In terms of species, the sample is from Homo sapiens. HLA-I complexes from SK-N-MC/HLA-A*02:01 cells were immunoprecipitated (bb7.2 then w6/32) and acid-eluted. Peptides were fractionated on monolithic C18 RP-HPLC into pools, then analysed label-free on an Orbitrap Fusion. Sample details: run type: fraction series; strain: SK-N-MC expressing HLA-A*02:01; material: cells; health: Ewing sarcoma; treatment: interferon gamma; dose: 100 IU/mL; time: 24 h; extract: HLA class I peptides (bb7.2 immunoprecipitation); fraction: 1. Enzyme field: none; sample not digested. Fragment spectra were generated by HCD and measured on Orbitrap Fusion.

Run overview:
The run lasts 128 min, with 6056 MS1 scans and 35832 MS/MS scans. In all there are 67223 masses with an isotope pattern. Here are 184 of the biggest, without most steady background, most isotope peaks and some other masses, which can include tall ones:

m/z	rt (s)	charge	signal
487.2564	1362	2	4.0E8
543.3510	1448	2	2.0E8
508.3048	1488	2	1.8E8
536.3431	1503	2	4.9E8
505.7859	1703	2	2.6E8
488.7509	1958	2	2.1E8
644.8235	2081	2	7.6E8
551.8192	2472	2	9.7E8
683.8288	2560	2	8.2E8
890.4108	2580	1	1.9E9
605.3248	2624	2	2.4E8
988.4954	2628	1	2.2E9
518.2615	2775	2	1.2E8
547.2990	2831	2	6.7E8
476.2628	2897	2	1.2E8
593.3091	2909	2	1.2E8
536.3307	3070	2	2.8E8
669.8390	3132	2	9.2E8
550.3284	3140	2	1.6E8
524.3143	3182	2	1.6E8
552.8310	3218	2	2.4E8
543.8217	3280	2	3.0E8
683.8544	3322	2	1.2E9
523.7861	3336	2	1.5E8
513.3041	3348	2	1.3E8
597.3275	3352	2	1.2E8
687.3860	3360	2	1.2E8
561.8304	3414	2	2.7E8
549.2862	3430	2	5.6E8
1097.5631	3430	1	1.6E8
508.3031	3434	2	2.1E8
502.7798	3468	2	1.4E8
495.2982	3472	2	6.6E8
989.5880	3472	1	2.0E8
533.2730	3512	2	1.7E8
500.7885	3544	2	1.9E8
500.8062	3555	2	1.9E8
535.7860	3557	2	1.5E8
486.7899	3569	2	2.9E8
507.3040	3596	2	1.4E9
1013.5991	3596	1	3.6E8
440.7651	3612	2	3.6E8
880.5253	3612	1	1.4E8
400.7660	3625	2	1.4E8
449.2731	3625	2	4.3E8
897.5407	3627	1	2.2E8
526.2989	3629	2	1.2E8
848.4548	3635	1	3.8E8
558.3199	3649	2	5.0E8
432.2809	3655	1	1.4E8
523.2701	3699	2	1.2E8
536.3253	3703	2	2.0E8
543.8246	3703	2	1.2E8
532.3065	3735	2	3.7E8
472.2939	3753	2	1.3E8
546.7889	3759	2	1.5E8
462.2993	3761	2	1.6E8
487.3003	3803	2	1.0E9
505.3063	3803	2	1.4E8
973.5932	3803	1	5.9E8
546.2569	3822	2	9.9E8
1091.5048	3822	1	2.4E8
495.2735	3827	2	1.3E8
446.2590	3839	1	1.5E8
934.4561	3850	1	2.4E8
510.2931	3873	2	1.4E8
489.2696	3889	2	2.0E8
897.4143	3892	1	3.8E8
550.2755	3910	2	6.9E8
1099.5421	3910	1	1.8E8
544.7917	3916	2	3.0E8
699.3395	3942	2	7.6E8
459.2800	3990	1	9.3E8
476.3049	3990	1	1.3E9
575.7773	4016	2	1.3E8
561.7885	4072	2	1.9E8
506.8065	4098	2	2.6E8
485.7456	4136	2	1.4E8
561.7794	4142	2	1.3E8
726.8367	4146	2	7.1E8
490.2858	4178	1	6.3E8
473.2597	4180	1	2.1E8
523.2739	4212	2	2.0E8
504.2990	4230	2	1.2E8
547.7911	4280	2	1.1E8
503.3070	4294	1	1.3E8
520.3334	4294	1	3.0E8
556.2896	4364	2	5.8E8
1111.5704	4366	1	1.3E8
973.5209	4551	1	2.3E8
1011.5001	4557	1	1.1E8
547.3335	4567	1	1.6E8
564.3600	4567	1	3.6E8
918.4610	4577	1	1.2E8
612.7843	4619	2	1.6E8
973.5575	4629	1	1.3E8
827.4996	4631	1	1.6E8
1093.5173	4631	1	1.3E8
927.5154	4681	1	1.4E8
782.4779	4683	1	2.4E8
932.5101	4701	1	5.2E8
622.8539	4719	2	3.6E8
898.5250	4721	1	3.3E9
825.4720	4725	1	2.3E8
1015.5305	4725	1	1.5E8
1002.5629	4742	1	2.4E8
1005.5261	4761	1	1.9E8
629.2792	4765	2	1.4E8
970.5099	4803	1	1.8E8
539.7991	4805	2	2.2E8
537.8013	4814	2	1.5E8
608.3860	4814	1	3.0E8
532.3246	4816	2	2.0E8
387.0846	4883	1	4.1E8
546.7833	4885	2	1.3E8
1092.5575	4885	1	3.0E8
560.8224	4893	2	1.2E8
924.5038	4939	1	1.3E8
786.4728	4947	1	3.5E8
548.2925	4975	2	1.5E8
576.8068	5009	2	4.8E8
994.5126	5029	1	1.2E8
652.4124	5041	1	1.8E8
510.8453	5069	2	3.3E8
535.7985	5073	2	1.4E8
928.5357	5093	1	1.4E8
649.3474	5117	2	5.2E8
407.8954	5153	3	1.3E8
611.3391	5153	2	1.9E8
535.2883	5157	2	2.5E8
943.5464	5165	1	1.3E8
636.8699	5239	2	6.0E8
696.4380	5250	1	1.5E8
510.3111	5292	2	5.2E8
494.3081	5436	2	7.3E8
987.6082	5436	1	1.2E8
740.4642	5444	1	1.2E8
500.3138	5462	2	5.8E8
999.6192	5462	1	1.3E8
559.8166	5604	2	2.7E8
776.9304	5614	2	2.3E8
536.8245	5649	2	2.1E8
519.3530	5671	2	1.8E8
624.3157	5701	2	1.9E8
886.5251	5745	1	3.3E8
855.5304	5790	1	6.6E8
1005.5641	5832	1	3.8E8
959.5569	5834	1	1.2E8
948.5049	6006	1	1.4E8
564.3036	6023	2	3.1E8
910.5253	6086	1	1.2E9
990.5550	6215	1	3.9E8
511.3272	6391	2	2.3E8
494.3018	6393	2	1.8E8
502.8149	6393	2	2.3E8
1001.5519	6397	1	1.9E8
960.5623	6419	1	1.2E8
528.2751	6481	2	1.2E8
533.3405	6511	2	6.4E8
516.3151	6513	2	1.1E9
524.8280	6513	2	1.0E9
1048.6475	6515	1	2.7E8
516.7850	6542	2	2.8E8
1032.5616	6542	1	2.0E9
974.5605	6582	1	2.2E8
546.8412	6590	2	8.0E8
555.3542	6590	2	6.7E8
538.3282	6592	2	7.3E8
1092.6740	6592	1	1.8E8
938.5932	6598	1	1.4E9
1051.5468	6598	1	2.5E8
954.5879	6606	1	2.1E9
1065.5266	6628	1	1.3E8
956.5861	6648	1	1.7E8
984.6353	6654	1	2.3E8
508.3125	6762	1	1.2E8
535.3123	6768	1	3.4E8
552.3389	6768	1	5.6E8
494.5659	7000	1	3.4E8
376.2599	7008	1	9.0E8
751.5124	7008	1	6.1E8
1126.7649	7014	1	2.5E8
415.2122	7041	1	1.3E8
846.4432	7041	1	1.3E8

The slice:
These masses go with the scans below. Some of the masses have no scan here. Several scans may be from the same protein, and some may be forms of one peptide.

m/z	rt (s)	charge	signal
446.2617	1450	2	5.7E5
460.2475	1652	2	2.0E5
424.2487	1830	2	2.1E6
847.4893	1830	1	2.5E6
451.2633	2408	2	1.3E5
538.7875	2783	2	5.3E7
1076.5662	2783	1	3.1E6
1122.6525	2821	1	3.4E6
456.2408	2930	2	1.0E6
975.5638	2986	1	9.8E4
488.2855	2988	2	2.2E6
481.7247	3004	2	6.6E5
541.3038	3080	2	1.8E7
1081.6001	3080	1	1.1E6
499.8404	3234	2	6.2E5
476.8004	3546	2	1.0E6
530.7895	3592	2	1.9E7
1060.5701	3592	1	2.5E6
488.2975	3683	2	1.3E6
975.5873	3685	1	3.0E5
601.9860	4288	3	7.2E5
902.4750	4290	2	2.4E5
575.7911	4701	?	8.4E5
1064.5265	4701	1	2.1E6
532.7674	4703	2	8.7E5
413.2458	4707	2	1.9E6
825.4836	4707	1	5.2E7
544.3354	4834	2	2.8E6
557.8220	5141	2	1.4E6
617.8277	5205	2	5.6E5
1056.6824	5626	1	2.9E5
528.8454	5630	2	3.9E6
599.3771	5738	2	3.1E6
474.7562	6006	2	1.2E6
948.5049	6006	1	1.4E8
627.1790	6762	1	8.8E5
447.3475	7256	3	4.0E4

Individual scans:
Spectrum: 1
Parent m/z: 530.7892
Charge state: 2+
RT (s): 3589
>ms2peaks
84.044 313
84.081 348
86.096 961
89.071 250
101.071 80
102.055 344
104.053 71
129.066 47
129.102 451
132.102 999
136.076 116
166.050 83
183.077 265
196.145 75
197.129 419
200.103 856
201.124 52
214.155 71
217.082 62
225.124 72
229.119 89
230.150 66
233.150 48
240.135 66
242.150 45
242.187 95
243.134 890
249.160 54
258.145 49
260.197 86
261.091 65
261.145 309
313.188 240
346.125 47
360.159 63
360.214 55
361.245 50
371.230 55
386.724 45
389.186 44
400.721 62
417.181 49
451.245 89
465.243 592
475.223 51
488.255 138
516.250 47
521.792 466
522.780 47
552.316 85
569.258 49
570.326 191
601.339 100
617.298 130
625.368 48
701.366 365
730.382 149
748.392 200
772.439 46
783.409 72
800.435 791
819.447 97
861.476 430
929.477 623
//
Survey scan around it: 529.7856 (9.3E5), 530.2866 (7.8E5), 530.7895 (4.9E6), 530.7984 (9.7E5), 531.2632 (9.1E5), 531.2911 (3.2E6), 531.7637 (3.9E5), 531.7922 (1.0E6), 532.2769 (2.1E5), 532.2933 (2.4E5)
Assignments: y_1 132.102 | y_2 261.145 | y_3 360.214 | y_6 748.392 | y_7 861.476 | b_2 200.103 | b_3 313.188 | b_5 570.326 | b_6 701.366 | b_7 800.435 | b_7 2+ 400.721 | b_8 929.477 | b_8 2+ 465.243 | y_2-H2O 243.134 | y_6-H2O 730.382 | b_2-NH3 183.077 | b_5-H2O 552.316 | b_7-NH3 783.409 | a_7 772.439 | int. VE-CO 201.124 | int. QI-CO 214.155 | int. VE 229.119 | int. KE-CO 230.150 | int. KE-H2O 240.135 | int. QI 242.150 | int. IK 242.187 | int. KE 258.145 | int. EM 261.091 | int. EMV 360.159 | int. IKE 371.230 | int. KEM 389.186 | int. KEMV 488.255 | immonium E-H2O 84.044 | immonium K-NH3 84.081 | immonium L/I 86.096 | immonium Q 101.071 | immonium E 102.055 | immonium M 104.053
Match: AQIKEMVEL
Certainty: 99%
From: Transitional endoplasmic reticulum ATPase (VCP, P55072)

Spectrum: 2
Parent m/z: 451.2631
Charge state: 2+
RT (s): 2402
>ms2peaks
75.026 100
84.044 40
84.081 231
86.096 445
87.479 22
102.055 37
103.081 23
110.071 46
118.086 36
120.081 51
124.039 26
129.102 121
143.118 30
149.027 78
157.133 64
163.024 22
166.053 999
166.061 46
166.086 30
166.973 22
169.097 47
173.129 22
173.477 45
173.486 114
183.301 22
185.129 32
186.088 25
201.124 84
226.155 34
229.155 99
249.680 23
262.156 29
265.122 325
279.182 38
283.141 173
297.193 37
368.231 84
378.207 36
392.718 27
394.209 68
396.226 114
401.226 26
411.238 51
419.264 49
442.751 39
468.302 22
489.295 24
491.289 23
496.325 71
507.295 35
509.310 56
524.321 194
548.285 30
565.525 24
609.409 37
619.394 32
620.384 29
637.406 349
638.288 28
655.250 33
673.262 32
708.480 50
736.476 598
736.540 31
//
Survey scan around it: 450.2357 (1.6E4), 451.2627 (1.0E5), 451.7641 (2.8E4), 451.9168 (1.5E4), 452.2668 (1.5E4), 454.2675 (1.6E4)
Assignments: y_1 166.053 | y_2 265.122 | y_3 378.207 | y_4 491.289 | b_2 226.155 | b_3 297.193 | b_4 411.238 | b_5 524.321 | b_6 637.406 | b_7 736.476 | y_1-CH4SO 102.055 | y_2-CH4SO 201.124 | b_3-H2O 279.182 | b_4-NH3 394.209 | b_5-NH3 507.295 | b_6-H2O 619.394 | b_6-NH3 620.384 | a_5 496.325 | a_6 609.409 | a_7 708.480 | parent-CH4SO 2+ 419.264 | parent-NH3 2+ 442.751 | int. PA 169.097 | int. AN 186.088 | int. PAN 283.141 | int. PANI 396.226 | int. PANIL 509.310 | immonium K-NH3 84.081 | immonium L/I 86.096
Match: KPANILVM[+15.9949]
Certainty: 99%
From: Cyclin-dependent kinase 8 (CDK8, P49336) (or a close relative)

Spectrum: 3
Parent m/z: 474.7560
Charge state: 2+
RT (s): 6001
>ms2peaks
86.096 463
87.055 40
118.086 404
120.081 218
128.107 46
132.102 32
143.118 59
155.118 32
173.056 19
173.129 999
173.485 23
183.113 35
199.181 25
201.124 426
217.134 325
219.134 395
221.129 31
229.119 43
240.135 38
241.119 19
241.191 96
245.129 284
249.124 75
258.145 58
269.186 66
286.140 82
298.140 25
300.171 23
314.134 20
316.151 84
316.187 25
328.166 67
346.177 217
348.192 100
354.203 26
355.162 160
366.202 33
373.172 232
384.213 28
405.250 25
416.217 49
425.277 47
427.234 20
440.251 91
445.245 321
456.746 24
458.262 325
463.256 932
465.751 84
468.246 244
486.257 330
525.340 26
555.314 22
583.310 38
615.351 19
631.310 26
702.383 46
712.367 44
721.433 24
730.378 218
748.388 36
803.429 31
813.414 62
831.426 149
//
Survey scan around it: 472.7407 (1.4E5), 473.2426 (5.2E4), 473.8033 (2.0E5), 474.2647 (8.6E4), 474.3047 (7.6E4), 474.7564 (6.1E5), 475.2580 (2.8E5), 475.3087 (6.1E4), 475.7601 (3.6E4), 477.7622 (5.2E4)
Assignments: y_1 118.086 | y_2 219.134 | y_3 366.202 | y_4 463.256 | y_7 748.388 | b_2 201.124 | b_3 316.151 | b_4 373.172 | b_5 486.257 | b_6 583.310 | b_7 730.378 | b_8 831.426 | y_3-H2O 348.192 | y_4-H2O 445.245 | y_6-H2O 615.351 | b_2-H2O 183.113 | b_3-H2O 298.140 | b_4-H2O 355.162 | b_5-H2O 468.246 | b_7-H2O 712.367 | b_8-H2O 813.414 | a_2 173.129 | a_5 458.262 | a_6 555.314 | a_7 702.383 | a_8 803.429 | parent-H2O 2+ 465.751 | int. DG 173.056 | int. PF-CO 217.134 | int. FT-CO 221.129 | int. LD 229.119 | int. PF 245.129 | int. FT 249.124 | int. LDG 286.140 | int. PFT-H2O 328.166 | int. PFT 346.177 | immonium L/I 86.096 | immonium F 120.081
Match: SLDGIPFTV
Certainty: 99%
From: Lipoma-preferred partner (LPP, Q93052)

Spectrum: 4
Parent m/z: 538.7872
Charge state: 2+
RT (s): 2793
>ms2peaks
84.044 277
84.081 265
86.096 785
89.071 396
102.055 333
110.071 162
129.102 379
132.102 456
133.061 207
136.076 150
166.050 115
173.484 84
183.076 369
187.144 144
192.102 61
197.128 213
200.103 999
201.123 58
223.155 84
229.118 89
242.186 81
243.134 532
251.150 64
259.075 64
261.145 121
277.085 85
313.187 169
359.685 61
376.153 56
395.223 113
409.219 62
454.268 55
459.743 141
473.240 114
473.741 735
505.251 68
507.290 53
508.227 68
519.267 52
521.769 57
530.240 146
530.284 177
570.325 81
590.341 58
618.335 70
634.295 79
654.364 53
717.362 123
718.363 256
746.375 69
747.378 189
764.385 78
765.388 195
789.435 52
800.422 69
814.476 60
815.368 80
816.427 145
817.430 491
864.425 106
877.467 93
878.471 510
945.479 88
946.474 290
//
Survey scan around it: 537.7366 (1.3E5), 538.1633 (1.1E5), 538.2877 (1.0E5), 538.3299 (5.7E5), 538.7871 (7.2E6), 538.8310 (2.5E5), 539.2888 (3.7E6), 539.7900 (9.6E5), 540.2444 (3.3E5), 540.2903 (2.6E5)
Relative to scan 1, the neutral mass is about 16.00 Da heavier. The peaks in common include scan 1's b_2, b_3, b_5, y_1 and y_2. Shifted by that mass, divided by the ion's charge: that scan's b_6 to 717.362, b_7 to 816.427, b_8 to 945.479, b_8 2+ to 473.240, y_6 to 764.385.
Assignments: y_1 132.102 | y_2 261.145 | y_6 764.385 | y_7 877.467 | b_2 200.103 | b_3 313.187 | b_5 570.325 | b_6 717.362 | b_7 816.427 | b_8 945.479 | b_8 2+ 473.240 | y_2-H2O 243.134 | y_6-H2O 746.375 | b_2-NH3 183.076 | int. EM[+15.9949]V 376.153 | immonium E-H2O 84.044 | immonium K-NH3 84.081 | immonium L/I 86.096 | immonium E 102.055
Match: AQIKEM[+15.9949]VEL
Certainty: 99%
From: Transitional endoplasmic reticulum ATPase (VCP, P55072)

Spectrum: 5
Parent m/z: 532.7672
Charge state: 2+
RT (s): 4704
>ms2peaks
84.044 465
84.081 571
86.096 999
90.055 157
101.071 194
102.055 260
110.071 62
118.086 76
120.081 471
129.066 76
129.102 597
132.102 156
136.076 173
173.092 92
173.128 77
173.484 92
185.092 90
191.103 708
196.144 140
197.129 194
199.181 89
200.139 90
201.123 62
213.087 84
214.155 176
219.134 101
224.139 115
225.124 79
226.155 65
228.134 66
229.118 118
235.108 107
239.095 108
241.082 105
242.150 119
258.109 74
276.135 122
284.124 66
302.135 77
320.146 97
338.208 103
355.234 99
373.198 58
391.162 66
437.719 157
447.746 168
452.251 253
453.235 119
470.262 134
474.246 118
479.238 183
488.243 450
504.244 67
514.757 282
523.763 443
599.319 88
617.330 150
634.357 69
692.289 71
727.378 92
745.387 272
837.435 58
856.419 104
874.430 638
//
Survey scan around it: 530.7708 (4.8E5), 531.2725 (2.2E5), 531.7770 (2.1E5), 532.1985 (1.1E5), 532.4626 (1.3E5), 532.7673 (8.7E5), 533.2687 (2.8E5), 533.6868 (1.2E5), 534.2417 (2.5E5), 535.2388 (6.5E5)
Assignments: y_1 90.055 | y_2 191.103 | y_3 320.146 | b_2 242.150 | b_3 355.234 | b_4 470.262 | b_5 617.330 | b_6 745.387 | b_7 874.430 | y_2-H2O 173.092 | y_3-H2O 302.135 | y_6-H2O 692.289 | b_2-H2O 224.139 | b_2-NH3 225.124 | b_3-NH3 338.208 | b_4-H2O 452.251 | b_4-NH3 453.235 | b_5-H2O 599.319 | b_6-H2O 727.378 | b_7-H2O 856.419 | a_1 101.071 | a_2 214.155 | parent-H2O 2+ 523.763 | int. LD-CO 201.123 | int. LD 229.118 | int. QE 258.109 | int. FQ 276.135 | int. DFQ 391.162 | int. LDFQ 504.244 | immonium E-H2O 84.044 | immonium L/I 86.096 | immonium E 102.055 | immonium F 120.081
Match: QLLDFQETA
Certainty: 99%
From: Exocyst complex component 7 (EXOC7, Q9UPT5)

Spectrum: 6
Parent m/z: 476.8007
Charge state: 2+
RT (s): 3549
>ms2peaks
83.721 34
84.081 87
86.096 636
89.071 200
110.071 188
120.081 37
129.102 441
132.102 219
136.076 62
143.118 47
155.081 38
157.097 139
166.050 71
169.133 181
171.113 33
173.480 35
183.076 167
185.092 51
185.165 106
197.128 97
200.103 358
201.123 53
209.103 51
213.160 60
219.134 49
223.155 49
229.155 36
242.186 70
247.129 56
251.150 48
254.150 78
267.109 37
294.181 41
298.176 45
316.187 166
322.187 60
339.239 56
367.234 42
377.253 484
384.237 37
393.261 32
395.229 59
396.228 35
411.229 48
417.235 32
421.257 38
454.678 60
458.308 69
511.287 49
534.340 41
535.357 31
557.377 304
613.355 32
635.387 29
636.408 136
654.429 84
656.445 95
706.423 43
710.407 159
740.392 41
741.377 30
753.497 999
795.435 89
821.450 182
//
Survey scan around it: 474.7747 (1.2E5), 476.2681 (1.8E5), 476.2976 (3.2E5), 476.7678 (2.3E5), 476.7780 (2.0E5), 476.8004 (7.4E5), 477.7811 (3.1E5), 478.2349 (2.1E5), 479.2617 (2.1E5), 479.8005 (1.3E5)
Assignments: y_4 458.308 | y_5 557.377 | y_6 656.445 | y_7 753.497 | y_7 2+ 377.253 | b_2 200.103 | b_4 396.228 | b_2-NH3 183.076 | int. PV-CO 169.133 | int. VI-CO 185.165 | int. PV 197.128 | int. VI 213.160 | immonium L/I 86.096
Match: AQPVVVIRA
Certainty: 75%
Other contenders: AQPVGLIRV 10%
The evidence is split between these peptides.

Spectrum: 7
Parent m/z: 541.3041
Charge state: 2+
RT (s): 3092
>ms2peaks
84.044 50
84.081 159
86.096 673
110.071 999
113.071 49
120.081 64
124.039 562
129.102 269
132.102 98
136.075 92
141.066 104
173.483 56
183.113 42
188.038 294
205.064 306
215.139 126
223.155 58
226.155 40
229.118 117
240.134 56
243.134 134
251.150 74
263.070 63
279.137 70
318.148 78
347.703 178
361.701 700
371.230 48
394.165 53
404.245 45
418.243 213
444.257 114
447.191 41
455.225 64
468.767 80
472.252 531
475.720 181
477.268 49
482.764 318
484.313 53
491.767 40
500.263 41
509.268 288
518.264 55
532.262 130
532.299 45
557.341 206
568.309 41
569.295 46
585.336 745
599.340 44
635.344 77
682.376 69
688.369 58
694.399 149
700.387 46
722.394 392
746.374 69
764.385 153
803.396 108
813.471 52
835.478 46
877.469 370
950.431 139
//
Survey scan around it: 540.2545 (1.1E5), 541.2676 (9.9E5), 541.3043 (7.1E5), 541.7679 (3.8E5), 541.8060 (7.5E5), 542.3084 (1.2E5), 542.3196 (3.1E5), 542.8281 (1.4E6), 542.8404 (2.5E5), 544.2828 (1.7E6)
Assignments: b_4 472.252 | b_5 585.336 | b_6 722.394 | b_6 2+ 361.701 | b_7 835.478 | b_7 2+ 418.243 | b_8 2+ 482.764 | y_2-H2O 229.118 | y_4-H2O 2+ 240.134 | b_4-NH3 455.225 | b_5-NH3 568.309 | a_4 444.257 | a_5 557.341 | a_6 694.399 | parent-H2O 2+ 532.299 | int. EL-CO 215.139 | int. LH-CO 223.155 | int. EL 243.134 | int. LH 251.150 | immonium E-H2O 84.044 | immonium L/I 86.096 | immonium H 110.071
Match: RVSELHLEV
Certainty: 99%
From: Protein kinase C and casein kinase substrate in neurons protein 2 (PACSIN2, Q9UNF0)

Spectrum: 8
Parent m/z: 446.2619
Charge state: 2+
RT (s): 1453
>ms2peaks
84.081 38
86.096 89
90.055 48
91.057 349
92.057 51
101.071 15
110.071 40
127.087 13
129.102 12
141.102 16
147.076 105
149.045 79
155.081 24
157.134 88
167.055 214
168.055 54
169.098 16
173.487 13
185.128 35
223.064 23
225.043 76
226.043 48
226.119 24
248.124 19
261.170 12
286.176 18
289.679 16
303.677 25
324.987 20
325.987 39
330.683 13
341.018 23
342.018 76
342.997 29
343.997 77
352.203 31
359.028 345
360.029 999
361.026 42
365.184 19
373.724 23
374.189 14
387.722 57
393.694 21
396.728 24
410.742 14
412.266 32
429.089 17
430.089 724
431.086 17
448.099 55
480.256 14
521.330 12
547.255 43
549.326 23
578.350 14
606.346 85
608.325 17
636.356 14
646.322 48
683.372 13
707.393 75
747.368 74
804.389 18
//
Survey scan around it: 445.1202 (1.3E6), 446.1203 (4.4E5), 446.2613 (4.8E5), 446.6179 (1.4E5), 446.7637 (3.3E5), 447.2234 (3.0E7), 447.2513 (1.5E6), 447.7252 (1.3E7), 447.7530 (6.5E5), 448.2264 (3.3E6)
Assignments: y_3 286.176 | y_5 480.256 | y_6 636.356 | y_7 707.393 | y_8 2+ 410.742 | b_2 185.128 | b_4 412.266 | b_5 549.326 | b_6 606.346 | b_6 2+ 303.677 | b_7 2+ 352.203 | b_8 2+ 387.722 | a_2 157.134 | a_5 521.330 | a_6 578.350 | immonium L/I 86.096 | immonium H 110.071
Match: ALARHGPAV
Certainty: 90%
From: BTB/POZ domain-containing protein 17 (BTBD17, A6NE02)
Looks chimeric with: KM[+15.9949]VGDVTGA/2 at m/z 447.22, with y_1 90.055 | y_2 147.076 | y_3 248.124 | b_5 547.255 | b_6 646.322 | b_7 747.368 | b_8 804.389

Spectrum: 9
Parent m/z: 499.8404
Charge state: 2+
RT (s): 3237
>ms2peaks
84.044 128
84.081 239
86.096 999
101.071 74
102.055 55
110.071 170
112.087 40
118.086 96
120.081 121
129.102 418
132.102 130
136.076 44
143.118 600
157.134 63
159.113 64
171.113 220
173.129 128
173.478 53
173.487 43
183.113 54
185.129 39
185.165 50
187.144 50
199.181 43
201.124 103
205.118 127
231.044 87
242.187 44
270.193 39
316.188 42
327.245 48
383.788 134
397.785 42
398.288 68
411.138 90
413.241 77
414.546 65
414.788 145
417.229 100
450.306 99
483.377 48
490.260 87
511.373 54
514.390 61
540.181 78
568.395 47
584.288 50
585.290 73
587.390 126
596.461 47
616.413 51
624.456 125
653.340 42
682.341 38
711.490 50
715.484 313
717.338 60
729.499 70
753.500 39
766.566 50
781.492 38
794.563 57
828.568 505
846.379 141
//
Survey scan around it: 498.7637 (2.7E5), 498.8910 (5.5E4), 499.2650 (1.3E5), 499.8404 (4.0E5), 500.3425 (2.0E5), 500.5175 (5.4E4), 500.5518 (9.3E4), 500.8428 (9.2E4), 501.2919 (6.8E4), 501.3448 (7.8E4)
Assignments: y_1 118.086 | y_2 205.118 | y_5 587.390 | y_6 715.484 | y_7 828.568 | y_7 2+ 414.788 | b_2 171.113 | b_5 568.395 | b_7 794.563 | b_7 2+ 397.785 | a_2 143.118 | a_7 766.566 | int. IS-CO 173.129 | int. IS-H2O 183.113 | int. IS 201.124 | int. IK 242.187 | int. RL 270.193 | int. IKR 398.288 | int. IKRL 511.373 | immonium K-NH3 84.081 | immonium L/I 86.096 | immonium R-NH3 112.087
Match: AVIKRLISV
Certainty: 99%
From: HBS1-like protein (HBS1L, Q9Y450)

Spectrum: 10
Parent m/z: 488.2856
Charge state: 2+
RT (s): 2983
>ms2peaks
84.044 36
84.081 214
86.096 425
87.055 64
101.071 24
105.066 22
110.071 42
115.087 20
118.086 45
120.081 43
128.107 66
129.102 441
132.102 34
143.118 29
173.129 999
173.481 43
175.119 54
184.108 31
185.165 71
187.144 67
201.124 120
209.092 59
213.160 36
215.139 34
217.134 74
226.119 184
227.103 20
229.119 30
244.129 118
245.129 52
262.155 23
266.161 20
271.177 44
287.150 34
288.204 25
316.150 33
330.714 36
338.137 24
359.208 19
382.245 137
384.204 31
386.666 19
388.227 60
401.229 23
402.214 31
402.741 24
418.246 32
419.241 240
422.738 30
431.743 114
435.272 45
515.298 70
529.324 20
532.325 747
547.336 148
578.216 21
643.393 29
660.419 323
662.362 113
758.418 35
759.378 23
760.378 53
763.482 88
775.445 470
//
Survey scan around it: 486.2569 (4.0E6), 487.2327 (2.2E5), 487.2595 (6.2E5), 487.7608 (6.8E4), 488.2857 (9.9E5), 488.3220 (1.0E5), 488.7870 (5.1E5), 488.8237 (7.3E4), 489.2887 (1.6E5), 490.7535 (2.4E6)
Assignments: y_1 132.102 | y_2 288.204 | y_3 435.272 | y_4 532.325 | y_5 660.419 | y_5 2+ 330.714 | y_6 775.445 | y_6 2+ 388.227 | b_2 201.124 | b_3 316.150 | b_7 2+ 422.738 | y_2-NH3 271.177 | y_3-NH3 418.246 | y_4-NH3 515.298 | y_5-NH3 643.393 | y_6-NH3 758.418 | a_2 173.129 | int. PF-CO 217.134 | int. ID 229.119 | int. DK 244.129 | int. PF 245.129 | int. PFR 401.229 | int. KPFR 529.324 | immonium K-NH3 84.081 | immonium L/I 86.096 | immonium F 120.081
Match: SIDKPFRL
Certainty: 95%
From: HBS1-like protein (HBS1L, Q9Y450)

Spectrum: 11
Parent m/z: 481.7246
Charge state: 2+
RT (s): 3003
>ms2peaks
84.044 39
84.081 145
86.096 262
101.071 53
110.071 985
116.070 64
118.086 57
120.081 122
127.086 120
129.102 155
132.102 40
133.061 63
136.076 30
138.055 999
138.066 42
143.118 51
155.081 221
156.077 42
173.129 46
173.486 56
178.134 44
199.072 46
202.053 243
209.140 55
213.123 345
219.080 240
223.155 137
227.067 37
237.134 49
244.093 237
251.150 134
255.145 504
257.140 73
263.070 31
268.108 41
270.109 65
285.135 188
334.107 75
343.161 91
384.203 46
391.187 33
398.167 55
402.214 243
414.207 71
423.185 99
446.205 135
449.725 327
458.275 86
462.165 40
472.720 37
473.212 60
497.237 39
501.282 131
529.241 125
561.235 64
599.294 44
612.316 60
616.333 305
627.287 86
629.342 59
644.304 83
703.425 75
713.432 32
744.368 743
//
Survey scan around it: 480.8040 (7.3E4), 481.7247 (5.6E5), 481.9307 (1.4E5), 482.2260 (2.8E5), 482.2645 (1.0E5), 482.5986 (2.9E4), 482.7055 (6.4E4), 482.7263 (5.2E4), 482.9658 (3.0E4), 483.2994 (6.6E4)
Assignments: y_1 118.086 | y_2 255.145 | y_3 402.214 | y_4 501.282 | y_5 629.342 | y_6 744.368 | y_7 2+ 446.205 | b_2 219.080 | b_3 334.107 | b_4 462.165 | b_5 561.235 | b_7 2+ 423.185 | y_2-H2O 237.134 | y_3-H2O 384.203 | y_5-NH3 612.316 | y_7-CH4SO 2+ 414.207 | b_2-CH4SO 155.081 | b_3-CH4SO 270.109 | b_4-CH4SO 398.167 | b_5-CH4SO 497.237 | b_6-CH4SO 644.304 | parent-CH4SO 2+ 449.725 | parent-H2O 2+ 472.720 | parent-NH3 2+ 473.212 | int. DQV 343.161 | immonium Q-NH3 84.044 | immonium Q 101.071 | immonium H 110.071 | immonium F 120.081
Match: AM[+15.9949]DQVFHV
Certainty: 99%
From: Lipoma-preferred partner (LPP, Q93052)

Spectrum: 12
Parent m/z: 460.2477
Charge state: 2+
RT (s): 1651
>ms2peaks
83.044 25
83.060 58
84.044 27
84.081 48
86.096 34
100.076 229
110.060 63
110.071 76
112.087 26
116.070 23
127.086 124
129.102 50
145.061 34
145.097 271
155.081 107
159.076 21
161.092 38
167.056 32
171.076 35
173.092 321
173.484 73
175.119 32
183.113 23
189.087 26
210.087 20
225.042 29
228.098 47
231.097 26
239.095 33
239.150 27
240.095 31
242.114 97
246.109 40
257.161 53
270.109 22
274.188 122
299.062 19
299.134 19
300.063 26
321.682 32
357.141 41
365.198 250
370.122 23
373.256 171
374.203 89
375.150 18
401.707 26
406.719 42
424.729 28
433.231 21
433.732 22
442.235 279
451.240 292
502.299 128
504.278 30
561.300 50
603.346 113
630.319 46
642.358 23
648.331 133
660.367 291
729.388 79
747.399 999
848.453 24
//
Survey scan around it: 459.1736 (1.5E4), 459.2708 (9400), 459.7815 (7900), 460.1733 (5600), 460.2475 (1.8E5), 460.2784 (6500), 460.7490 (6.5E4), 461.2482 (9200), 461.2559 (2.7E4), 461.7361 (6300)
Assignments: y_2 274.188 | y_3 373.256 | y_4 502.299 | y_5 603.346 | y_6 660.367 | y_7 747.399 | y_7 2+ 374.203 | y_8 848.453 | y_8 2+ 424.729 | b_2 173.092 | b_8 2+ 401.707 | y_1-H2O 100.076 | y_2-NH3 257.161 | y_6-H2O 642.358 | y_6-H2O 2+ 321.682 | y_7-H2O 729.388 | y_7-H2O 2+ 365.198 | b_2-H2O 155.081 | b_3-H2O 242.114 | b_4-H2O 299.134 | a_2 145.097 | parent-H2O 2+ 451.240 | int. SG 145.061 | int. GT 159.076 | int. TS-CO 161.092 | int. TS-H2O 171.076 | int. TS 189.087 | int. TSG-H2O 228.098 | int. TE 231.097 | int. TSG 246.109 | int. SGTE 375.150 | immonium E-H2O 84.044 | immonium R-NH3 112.087
Match: ATSGTEVRV
Certainty: 99%
From: Protein kinase C and casein kinase substrate in neurons protein 2 (PACSIN2, Q9UNF0)

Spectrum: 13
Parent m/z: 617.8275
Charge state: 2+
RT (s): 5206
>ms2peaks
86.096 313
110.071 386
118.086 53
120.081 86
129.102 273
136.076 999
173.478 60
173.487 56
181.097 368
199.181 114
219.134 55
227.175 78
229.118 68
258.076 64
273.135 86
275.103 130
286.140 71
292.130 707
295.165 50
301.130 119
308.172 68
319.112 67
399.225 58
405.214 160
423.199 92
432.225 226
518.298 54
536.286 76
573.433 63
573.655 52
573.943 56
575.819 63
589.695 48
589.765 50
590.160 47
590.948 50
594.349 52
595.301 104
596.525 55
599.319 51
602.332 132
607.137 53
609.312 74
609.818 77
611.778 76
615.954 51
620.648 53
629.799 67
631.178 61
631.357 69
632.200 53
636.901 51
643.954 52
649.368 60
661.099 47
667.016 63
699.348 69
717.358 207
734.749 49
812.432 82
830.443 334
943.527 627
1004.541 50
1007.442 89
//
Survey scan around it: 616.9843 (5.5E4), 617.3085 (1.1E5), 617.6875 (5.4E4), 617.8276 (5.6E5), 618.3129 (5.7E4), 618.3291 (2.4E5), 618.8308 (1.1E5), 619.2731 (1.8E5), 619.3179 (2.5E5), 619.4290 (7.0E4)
Assignments: y_2 295.165 | y_3 432.225 | y_5 602.332 | y_6 717.358 | y_7 830.443 | y_8 943.527 | b_2 292.130 | b_3 405.214 | b_4 518.298 | y_6-H2O 699.348 | y_7-H2O 812.432 | b_2-NH3 275.103 | parent-NH3 2+ 609.312 | int. IL-CO 199.181 | int. IL 227.175 | int. LD 229.118 | int. HY-CO 273.135 | int. LDG 286.140 | int. HY 301.130 | int. GIH 308.172 | int. ILDG 399.225 | int. DGIH 423.199 | immonium L/I 86.096 | immonium H 110.071 | immonium Y 136.076 | parent-NH3 2+ 13C 609.818
Match: YQILDGIHYL
Certainty: 99%
From: Cyclin-dependent kinase 8 (CDK8, P49336) (or a close relative)

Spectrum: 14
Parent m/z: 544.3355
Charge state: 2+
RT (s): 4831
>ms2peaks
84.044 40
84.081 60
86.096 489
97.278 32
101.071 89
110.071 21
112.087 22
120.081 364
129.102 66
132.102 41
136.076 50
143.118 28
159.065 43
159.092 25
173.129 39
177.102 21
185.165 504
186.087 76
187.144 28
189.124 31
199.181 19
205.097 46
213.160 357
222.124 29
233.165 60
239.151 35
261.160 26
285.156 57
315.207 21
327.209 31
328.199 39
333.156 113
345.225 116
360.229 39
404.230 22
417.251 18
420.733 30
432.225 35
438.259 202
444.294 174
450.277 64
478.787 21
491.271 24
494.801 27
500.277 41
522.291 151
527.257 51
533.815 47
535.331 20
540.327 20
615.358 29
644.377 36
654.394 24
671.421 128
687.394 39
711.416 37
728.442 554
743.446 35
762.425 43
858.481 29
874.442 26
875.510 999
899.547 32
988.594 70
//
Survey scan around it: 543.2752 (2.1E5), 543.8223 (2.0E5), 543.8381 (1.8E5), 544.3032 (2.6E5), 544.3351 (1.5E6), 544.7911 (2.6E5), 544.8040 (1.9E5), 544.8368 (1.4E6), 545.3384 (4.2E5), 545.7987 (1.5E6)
Assignments: y_1 132.102 | y_2 189.124 | y_3 345.225 | y_4 444.294 | y_6 671.421 | y_7 728.442 | y_8 875.510 | y_8 2+ 438.259 | y_9 988.594 | y_9 2+ 494.801 | b_2 213.160 | b_3 360.229 | b_4 417.251 | b_6 644.377 | b_7 743.446 | b_8 899.547 | b_8 2+ 450.277 | b_9 2+ 478.787 | y_3-NH3 328.199 | y_6-NH3 654.394 | y_7-NH3 711.416 | y_8-NH3 858.481 | a_2 185.165 | parent-H2O 2+ 535.331 | int. FG-CO 177.102 | int. GQ 186.087 | int. FG 205.097 | int. LF-CO 233.165 | int. LF 261.160 | int. GQV 285.156 | int. FGQ 333.156 | int. FGQV 432.225 | immonium Q-NH3 84.044 | immonium L/I 86.096 | immonium Q 101.071 | immonium R-NH3 112.087 | immonium F 120.081
Match: VLFGQVVRGL
Certainty: 99%
From: Mitochondrial potassium channel ATP-binding subunit (ABCB8, Q9NUT2)

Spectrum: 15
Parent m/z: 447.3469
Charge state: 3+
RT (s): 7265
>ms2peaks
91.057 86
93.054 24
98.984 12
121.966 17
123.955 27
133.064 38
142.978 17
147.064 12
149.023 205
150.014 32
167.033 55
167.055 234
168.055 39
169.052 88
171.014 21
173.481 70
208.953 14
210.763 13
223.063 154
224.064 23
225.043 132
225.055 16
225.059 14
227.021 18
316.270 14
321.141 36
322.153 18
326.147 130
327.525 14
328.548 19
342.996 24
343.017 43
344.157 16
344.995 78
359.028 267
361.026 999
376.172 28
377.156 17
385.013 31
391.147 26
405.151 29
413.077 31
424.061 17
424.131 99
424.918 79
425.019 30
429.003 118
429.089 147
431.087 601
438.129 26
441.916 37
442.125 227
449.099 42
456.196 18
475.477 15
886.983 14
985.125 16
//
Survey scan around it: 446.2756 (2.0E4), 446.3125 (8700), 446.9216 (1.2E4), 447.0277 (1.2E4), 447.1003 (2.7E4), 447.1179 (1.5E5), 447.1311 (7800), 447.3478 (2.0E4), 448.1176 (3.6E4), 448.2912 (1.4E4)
Assignments: no assignments
Match: unidentified

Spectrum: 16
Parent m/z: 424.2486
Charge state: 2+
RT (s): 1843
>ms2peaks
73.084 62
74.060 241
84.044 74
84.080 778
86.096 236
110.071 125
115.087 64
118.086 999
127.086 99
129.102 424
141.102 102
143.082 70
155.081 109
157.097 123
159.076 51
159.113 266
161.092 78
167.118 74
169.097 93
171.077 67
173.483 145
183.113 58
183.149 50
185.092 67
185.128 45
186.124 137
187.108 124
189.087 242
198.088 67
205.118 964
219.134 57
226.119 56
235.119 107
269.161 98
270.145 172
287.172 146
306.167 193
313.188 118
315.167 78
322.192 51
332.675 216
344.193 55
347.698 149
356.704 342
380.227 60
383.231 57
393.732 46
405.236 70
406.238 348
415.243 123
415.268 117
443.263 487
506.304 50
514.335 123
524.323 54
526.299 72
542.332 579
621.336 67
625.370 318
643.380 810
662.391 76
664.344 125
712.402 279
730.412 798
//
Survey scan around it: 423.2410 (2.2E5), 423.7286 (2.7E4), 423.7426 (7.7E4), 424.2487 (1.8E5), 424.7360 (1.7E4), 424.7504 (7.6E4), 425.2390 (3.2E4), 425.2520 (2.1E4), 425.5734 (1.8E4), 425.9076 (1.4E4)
Assignments: y_1 118.086 | y_2 205.118 | y_3 306.167 | y_4 405.236 | b_2 186.124 | b_3 287.172 | b_4 344.193 | b_5 443.263 | b_6 542.332 | b_7 643.380 | b_7 2+ 322.192 | b_8 730.412 | y_2-H2O 187.108 | b_2-NH3 169.097 | b_3-H2O 269.161 | b_3-NH3 270.145 | b_6-H2O 524.323 | b_7-H2O 625.370 | b_7-H2O 2+ 313.188 | b_8-H2O 712.402 | b_8-H2O 2+ 356.704 | a_5 415.268 | a_6 514.335 | parent-H2O 2+ 415.243 | int. GV-CO 129.102 | int. GV 157.097 | int. GT 159.076 | int. TS-CO 161.092 | int. TS-H2O 171.077 | int. TS 189.087 | int. GTGV 315.167 | immonium T 74.060 | immonium K-NH3 84.080
Match: KGTGVVTSV
Certainty: 99%
From: Leucine--tRNA ligase, cytoplasmic (LARS1, Q9P2J5)

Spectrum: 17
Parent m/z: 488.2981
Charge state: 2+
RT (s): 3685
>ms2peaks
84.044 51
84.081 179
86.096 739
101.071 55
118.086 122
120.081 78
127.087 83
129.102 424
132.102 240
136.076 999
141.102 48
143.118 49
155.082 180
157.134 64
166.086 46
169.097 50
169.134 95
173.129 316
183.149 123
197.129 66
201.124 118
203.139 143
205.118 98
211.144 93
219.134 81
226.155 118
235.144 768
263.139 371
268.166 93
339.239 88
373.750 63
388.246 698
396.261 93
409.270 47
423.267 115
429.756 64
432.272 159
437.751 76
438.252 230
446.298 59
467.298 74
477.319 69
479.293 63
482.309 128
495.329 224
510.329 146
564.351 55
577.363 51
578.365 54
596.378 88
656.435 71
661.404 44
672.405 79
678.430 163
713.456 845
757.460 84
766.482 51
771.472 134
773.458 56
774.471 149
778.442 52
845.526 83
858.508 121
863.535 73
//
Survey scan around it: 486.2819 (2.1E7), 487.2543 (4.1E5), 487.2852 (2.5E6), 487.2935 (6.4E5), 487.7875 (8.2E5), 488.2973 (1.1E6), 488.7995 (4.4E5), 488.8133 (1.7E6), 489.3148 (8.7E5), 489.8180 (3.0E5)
Assignments: y_1 118.086 | y_2 219.134 | y_4 446.298 | y_6 656.435 | y_7 713.456 | b_2 263.139 | b_7 757.460 | b_8 858.508 | b_8 2+ 429.756 | y_2-H2O 201.124 | a_2 235.144 | parent-H2O 2+ 479.293 | int. GP-CO 127.087 | int. GP 155.082 | int. GPL 268.166 | int. GPLK 396.261 | immonium K-NH3 84.081 | immonium L/I 86.096 | immonium Y 136.076
Match: YVGPLKVTV
Certainty: 99%
From: Transcription initiation factor TFIID subunit 2 (TAF2, Q6P1X5)
Looks chimeric with: LPKQPPLAL/2 at m/z 488.81, with y_1 132.102 | y_2 203.139 | b_2 211.144 | b_3 339.239 | b_4 467.298 | y_5 510.329 | b_5 564.351 | b_6 661.404 | y_7 766.482 | b_8 845.526 | y_8 863.535

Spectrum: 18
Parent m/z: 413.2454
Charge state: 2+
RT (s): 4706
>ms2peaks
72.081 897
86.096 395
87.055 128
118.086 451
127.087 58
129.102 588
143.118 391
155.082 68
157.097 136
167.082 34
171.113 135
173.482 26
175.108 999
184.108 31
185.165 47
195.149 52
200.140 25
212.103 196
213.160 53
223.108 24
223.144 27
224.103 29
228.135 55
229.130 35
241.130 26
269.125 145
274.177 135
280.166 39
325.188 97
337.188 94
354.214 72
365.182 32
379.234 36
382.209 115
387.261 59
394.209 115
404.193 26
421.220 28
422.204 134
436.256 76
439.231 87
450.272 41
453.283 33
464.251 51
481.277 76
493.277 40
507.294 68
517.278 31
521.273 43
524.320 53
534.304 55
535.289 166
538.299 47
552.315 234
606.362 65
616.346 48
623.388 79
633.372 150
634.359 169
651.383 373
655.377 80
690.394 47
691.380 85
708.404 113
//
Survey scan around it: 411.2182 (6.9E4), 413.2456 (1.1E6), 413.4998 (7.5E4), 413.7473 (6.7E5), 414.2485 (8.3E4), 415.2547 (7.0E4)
Assignments: y_1 118.086 | y_2 175.108 | y_3 274.177 | y_4 387.261 | y_7 655.377 | b_2 171.113 | b_3 228.135 | b_4 325.188 | b_5 439.231 | b_6 552.315 | b_7 651.383 | b_8 708.404 | y_2-H2O 157.097 | b_5-H2O 421.220 | b_5-NH3 422.204 | b_6-H2O 534.304 | b_6-NH3 535.289 | b_7-H2O 633.372 | b_7-NH3 634.359 | b_8-H2O 690.394 | b_8-NH3 691.380 | a_2 143.118 | a_3 200.140 | a_6 524.320 | a_7 623.388 | int. GP-CO 127.087 | int. GP 155.082 | int. PN-CO 184.108 | int. LV-CO 185.165 | int. PN 212.103 | int. LV 213.160 | int. GPN 269.125 | int. LGPN 382.209 | int. PNLVG 481.277 | immonium V 72.081 | immonium L/I 86.096 | immonium N 87.055
Match: GLGPNLVGV
Certainty: 99%
From: Solute carrier family 25 member 36 (SLC25A36, Q96CQ1) (or a close relative)

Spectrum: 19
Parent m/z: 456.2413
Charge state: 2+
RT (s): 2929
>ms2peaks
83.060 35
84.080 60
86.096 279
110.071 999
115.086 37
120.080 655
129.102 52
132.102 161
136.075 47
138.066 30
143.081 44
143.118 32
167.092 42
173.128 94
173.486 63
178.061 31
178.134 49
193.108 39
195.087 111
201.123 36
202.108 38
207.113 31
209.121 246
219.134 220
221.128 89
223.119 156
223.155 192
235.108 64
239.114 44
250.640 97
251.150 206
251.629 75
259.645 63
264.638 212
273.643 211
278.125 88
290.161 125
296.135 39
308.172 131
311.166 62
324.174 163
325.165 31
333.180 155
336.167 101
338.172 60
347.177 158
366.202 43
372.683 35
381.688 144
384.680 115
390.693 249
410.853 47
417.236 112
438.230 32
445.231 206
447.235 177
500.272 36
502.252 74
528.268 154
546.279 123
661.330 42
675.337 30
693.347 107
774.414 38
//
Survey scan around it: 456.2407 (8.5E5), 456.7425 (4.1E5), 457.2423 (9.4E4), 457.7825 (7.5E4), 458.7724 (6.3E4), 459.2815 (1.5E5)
Assignments: y_1 132.102 | y_2 219.134 | y_3 366.202 | y_6 661.330 | y_7 774.414 | b_2 251.150 | b_3 308.172 | b_4 445.231 | b_4 2+ 223.119 | b_5 546.279 | b_5 2+ 273.643 | b_6 693.347 | b_6 2+ 347.177 | b_7 2+ 390.693 | y_2-H2O 201.123 | b_3-H2O 290.161 | b_5-H2O 528.268 | b_5-H2O 2+ 264.638 | b_6-H2O 675.337 | b_6-H2O 2+ 338.172 | b_7-H2O 2+ 381.688 | a_2 223.155 | a_4 417.236 | parent-H2O 2+ 447.235 | int. GH-CO 167.092 | int. GH 195.087 | int. FS-CO 207.113 | int. FS 235.108 | int. HT 239.114 | int. GHT-H2O 278.125 | int. GHT 296.135 | immonium L/I 86.096 | immonium H 110.071 | immonium F 120.080
Match: HLGHTFSL
Certainty: 99%
From: Leucine--tRNA ligase, cytoplasmic (LARS1, Q9P2J5)

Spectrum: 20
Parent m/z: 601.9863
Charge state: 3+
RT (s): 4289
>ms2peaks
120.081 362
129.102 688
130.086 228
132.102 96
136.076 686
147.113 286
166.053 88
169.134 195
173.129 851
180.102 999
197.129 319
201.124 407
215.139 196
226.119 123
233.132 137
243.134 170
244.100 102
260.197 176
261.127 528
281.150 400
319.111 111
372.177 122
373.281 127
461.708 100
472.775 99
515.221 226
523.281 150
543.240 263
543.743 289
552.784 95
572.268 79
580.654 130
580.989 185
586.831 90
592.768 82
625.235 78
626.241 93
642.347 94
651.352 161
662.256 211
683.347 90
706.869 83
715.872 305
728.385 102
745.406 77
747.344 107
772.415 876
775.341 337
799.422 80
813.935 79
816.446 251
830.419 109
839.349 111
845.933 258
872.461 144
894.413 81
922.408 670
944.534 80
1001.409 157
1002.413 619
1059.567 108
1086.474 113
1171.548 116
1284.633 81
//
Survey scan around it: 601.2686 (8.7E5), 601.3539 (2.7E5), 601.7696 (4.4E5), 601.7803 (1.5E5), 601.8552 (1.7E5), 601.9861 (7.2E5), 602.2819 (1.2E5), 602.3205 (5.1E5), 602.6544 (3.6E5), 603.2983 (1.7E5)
Assignments: y_1 147.113 | y_2 260.197 | y_3 373.281 | y_6 745.406 | y_7 816.446 | y_8 944.534 | y_8 2+ 472.775 | y_9 1059.567 | y_10 2+ 586.831 | y_11 2+ 651.352 | y_12 2+ 715.872 | y_13 2+ 772.415 | y_14 2+ 845.933 | b_2 261.127 | y_1-H2O 129.102 | y_1-NH3 130.086 | y_6-NH3 728.385 | y_7-NH3 799.422 | y_11-H2O 2+ 642.347 | y_12-H2O 2+ 706.869 | y_14-CH4SO 2+ 813.935 | b_2-CH4SO 197.129 | a_2 233.132 | parent-CH4SO 3+ 580.654 | int. LEE 372.177 | parent-CH4SO 3+ 13C 580.989
Match: LM[+15.9949]LEELDKAQEDILK
Certainty: 99%
From: Band 4.1-like protein 2 (EPB41L2, O43491)

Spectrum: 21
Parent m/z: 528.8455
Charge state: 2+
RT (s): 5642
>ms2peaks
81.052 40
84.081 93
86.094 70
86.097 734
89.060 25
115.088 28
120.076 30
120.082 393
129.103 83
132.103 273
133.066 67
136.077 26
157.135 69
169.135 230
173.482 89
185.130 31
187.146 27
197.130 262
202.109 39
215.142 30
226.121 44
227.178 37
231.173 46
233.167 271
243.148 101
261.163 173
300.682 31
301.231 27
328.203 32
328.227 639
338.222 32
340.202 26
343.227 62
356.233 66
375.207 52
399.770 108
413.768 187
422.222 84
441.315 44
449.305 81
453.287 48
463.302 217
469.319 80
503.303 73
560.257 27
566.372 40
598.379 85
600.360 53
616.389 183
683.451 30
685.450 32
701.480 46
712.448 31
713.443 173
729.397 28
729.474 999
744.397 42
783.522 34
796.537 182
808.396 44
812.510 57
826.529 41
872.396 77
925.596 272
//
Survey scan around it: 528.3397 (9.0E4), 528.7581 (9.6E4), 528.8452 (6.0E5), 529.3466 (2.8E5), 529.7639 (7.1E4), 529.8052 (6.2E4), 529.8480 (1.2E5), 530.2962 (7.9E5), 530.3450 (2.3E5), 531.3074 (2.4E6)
Assignments: y_1 132.103 | y_2 231.173 | y_3 328.227 | y_4 441.315 | y_7 796.537 | b_2 261.163 | b_3 375.207 | b_4 503.303 | b_5 616.389 | b_6 729.474 | b_7 826.529 | b_7 2+ 413.768 | b_8 925.596 | b_8 2+ 463.302 | b_5-H2O 598.379 | b_6-NH3 712.448 | b_6-H2O 2+ 356.233 | a_2 233.167 | a_6 701.480 | int. PV-CO 169.135 | int. PV 197.130 | int. LI 227.178 | int. NK 243.148 | int. LNKL 469.319 | immonium K-NH3 84.081 | immonium L/I 86.097 | immonium F 120.082
Match: FLNKLIPVL
Certainty: 99%
From: Up-regulator of cell proliferation (URGCP, Q8TCY9)

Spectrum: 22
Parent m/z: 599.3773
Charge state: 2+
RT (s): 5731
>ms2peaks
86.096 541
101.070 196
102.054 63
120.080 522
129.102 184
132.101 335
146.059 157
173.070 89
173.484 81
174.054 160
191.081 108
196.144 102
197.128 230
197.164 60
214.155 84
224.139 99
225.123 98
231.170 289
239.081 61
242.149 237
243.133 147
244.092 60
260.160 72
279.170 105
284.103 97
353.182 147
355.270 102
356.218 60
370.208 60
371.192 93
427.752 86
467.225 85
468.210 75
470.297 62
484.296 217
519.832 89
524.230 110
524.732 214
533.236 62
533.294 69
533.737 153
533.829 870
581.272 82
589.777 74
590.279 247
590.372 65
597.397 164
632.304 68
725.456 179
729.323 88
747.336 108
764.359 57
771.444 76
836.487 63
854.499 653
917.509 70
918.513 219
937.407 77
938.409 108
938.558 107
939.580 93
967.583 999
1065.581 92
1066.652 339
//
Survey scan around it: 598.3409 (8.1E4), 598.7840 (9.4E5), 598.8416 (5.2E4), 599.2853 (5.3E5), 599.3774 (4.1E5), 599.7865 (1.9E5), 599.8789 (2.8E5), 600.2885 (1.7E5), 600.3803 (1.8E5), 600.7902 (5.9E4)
Assignments: y_1 132.101 | y_2 231.170 | b_3 355.270 | b_5 597.397 | b_6 725.456 | b_7 854.499 | b_7 2+ 427.752 | b_8 967.583 | b_8 2+ 484.296 | b_9 1066.652 | b_9 2+ 533.829 | y_8-H2O 938.558 | b_7-H2O 836.487 | parent-H2O 2+ 590.372 | int. LQ-CO 214.155 | int. LE-H2O 225.123 | int. LQ 242.149 | int. LE 243.133 | int. ELQ-H2O 353.182 | int. LLE 356.218 | int. ELQ 371.192 | immonium L/I 86.096 | immonium Q 101.070 | immonium E 102.054
Match: KLLELQELVL
Certainty: 99%
From: Golgin subfamily A member 2 (GOLGA2, Q08379) (or a close relative)

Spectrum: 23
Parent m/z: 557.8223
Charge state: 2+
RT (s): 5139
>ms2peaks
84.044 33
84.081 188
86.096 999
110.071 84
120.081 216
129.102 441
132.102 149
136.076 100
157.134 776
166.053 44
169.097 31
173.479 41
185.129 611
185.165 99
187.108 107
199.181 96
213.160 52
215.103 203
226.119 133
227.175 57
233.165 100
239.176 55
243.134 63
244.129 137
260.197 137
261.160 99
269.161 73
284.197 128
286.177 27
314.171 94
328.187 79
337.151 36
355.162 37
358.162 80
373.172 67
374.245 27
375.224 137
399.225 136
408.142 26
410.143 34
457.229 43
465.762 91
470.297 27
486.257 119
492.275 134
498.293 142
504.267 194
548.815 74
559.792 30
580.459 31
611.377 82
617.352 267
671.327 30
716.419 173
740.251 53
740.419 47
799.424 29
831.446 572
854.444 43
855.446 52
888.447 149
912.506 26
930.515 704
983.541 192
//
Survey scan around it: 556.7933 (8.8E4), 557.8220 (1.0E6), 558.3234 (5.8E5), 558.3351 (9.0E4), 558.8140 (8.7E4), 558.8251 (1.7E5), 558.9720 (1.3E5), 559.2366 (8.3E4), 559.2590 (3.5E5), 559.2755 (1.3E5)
Assignments: y_1 132.102 | y_2 260.197 | y_3 375.224 | y_4 504.267 | y_5 617.352 | y_6 716.419 | y_7 831.446 | y_8 930.515 | y_8 2+ 465.762 | b_2 185.129 | b_3 284.197 | b_4 399.225 | b_5 498.293 | b_6 611.377 | b_7 740.419 | b_8 855.446 | b_9 983.541 | b_9 2+ 492.275 | y_4-H2O 486.257 | y_8-H2O 912.506 | a_2 157.134 | a_5 470.297 | parent-H2O 2+ 548.815 | int. LV-CO 185.165 | int. VD-CO 187.108 | int. LV 213.160 | int. VD 215.103 | int. LE 243.134 | int. DK 244.129 | int. VDV 314.171 | int. LVD 328.187 | int. EDK-H2O 355.162 | int. LED 358.162 | int. EDK 373.172 | int. DVLE 457.229 | immonium E-H2O 84.044 | immonium K-NH3 84.081 | immonium L/I 86.096
Match: ALVDVLEDKL
Certainty: 50%
Other contenders: ALVDVIEDKL 50%
Mass alone cannot separate the I and L versions.
From: L-lactate dehydrogenase B chain (LDHB, P07195) (or a close relative)

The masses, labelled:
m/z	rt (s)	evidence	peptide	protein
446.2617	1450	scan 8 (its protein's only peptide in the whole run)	ALARHGPAV	BTBD17 (rests on one peptide)
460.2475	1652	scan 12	ATSGTEVRV	PACSIN2
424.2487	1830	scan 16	KGTGVVTSV	LARS1
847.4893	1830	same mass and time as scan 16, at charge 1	KGTGVVTSV	LARS1
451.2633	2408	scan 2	KPANILVM[+15.9949]	CDK8 (or a close relative)
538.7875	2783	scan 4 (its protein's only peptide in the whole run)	AQIKEM[+15.9949]VEL	VCP (rests on one peptide)
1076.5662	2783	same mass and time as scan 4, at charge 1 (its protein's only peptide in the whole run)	AQIKEM[+15.9949]VEL	VCP (rests on one peptide)
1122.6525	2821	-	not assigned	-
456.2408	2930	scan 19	HLGHTFSL	LARS1
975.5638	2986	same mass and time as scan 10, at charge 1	SIDKPFRL	HBS1L
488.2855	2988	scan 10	SIDKPFRL	HBS1L
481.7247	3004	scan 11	AM[+15.9949]DQVFHV	LPP
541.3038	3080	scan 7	RVSELHLEV	PACSIN2
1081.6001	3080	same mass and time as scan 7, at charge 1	RVSELHLEV	PACSIN2
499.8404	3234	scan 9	AVIKRLISV	HBS1L
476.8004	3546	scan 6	AQPVVVIRA (uncertain)	-
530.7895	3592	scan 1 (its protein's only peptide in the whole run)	AQIKEMVEL	VCP (rests on one peptide)
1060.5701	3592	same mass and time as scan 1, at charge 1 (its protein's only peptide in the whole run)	AQIKEMVEL	VCP (rests on one peptide)
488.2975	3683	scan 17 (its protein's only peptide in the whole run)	YVGPLKVTV	TAF2 (rests on one peptide)
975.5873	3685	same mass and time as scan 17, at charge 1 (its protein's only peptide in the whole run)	YVGPLKVTV	TAF2 (rests on one peptide)
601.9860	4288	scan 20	LM[+15.9949]LEELDKAQEDILK	EPB41L2
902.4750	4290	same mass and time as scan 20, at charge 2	LM[+15.9949]LEELDKAQEDILK	EPB41L2
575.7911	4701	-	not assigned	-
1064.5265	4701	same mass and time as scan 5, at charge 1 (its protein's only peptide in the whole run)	QLLDFQETA	EXOC7 (rests on one peptide)
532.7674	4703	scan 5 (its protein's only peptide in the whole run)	QLLDFQETA	EXOC7 (rests on one peptide)
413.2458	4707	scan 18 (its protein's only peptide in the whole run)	GLGPNLVGV	SLC25A36 (or a close relative) (rests on one peptide)
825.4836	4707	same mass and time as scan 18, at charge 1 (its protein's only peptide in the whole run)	GLGPNLVGV	SLC25A36 (or a close relative) (rests on one peptide)
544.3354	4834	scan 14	VLFGQVVRGL	ABCB8
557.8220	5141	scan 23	ALVDVLEDKL (I or L uncertain)	LDHB (or a close relative)
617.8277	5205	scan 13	YQILDGIHYL	CDK8 (or a close relative)
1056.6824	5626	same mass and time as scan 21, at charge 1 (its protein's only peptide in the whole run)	FLNKLIPVL	URGCP (rests on one peptide)
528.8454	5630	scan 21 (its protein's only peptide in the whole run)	FLNKLIPVL	URGCP (rests on one peptide)
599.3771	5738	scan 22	KLLELQELVL	GOLGA2 (or a close relative)
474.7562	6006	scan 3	SLDGIPFTV	LPP
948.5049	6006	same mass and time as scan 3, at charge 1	SLDGIPFTV	LPP
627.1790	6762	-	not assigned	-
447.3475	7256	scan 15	not assigned	-

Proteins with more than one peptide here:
- Scans 2 and 13: 2 peptides of Cyclin-dependent kinase 8 (CDK8, P49336). These scans cover residues 133-142 and 153-160 of its 464 residues. Each could also come from a close relative.
- Scans 3 and 11: 2 peptides of Lipoma-preferred partner (LPP, Q93052). These scans cover residues 432-439 and 508-516 of its 612 residues.
- Scans 7 and 12: 2 peptides of Protein kinase C and casein kinase substrate in neurons protein 2 (PACSIN2, Q9UNF0). These scans cover residues 92-100 and 423-431 of its 486 residues.
- Scans 9 and 10: 2 peptides of HBS1-like protein (HBS1L, Q9Y450). These scans cover residues 483-490 and 611-619 of its 684 residues.
- Scans 16 and 19: 2 peptides of Leucine--tRNA ligase, cytoplasmic (LARS1, Q9P2J5). These scans cover residues 60-67 and 384-392 of its 1176 residues.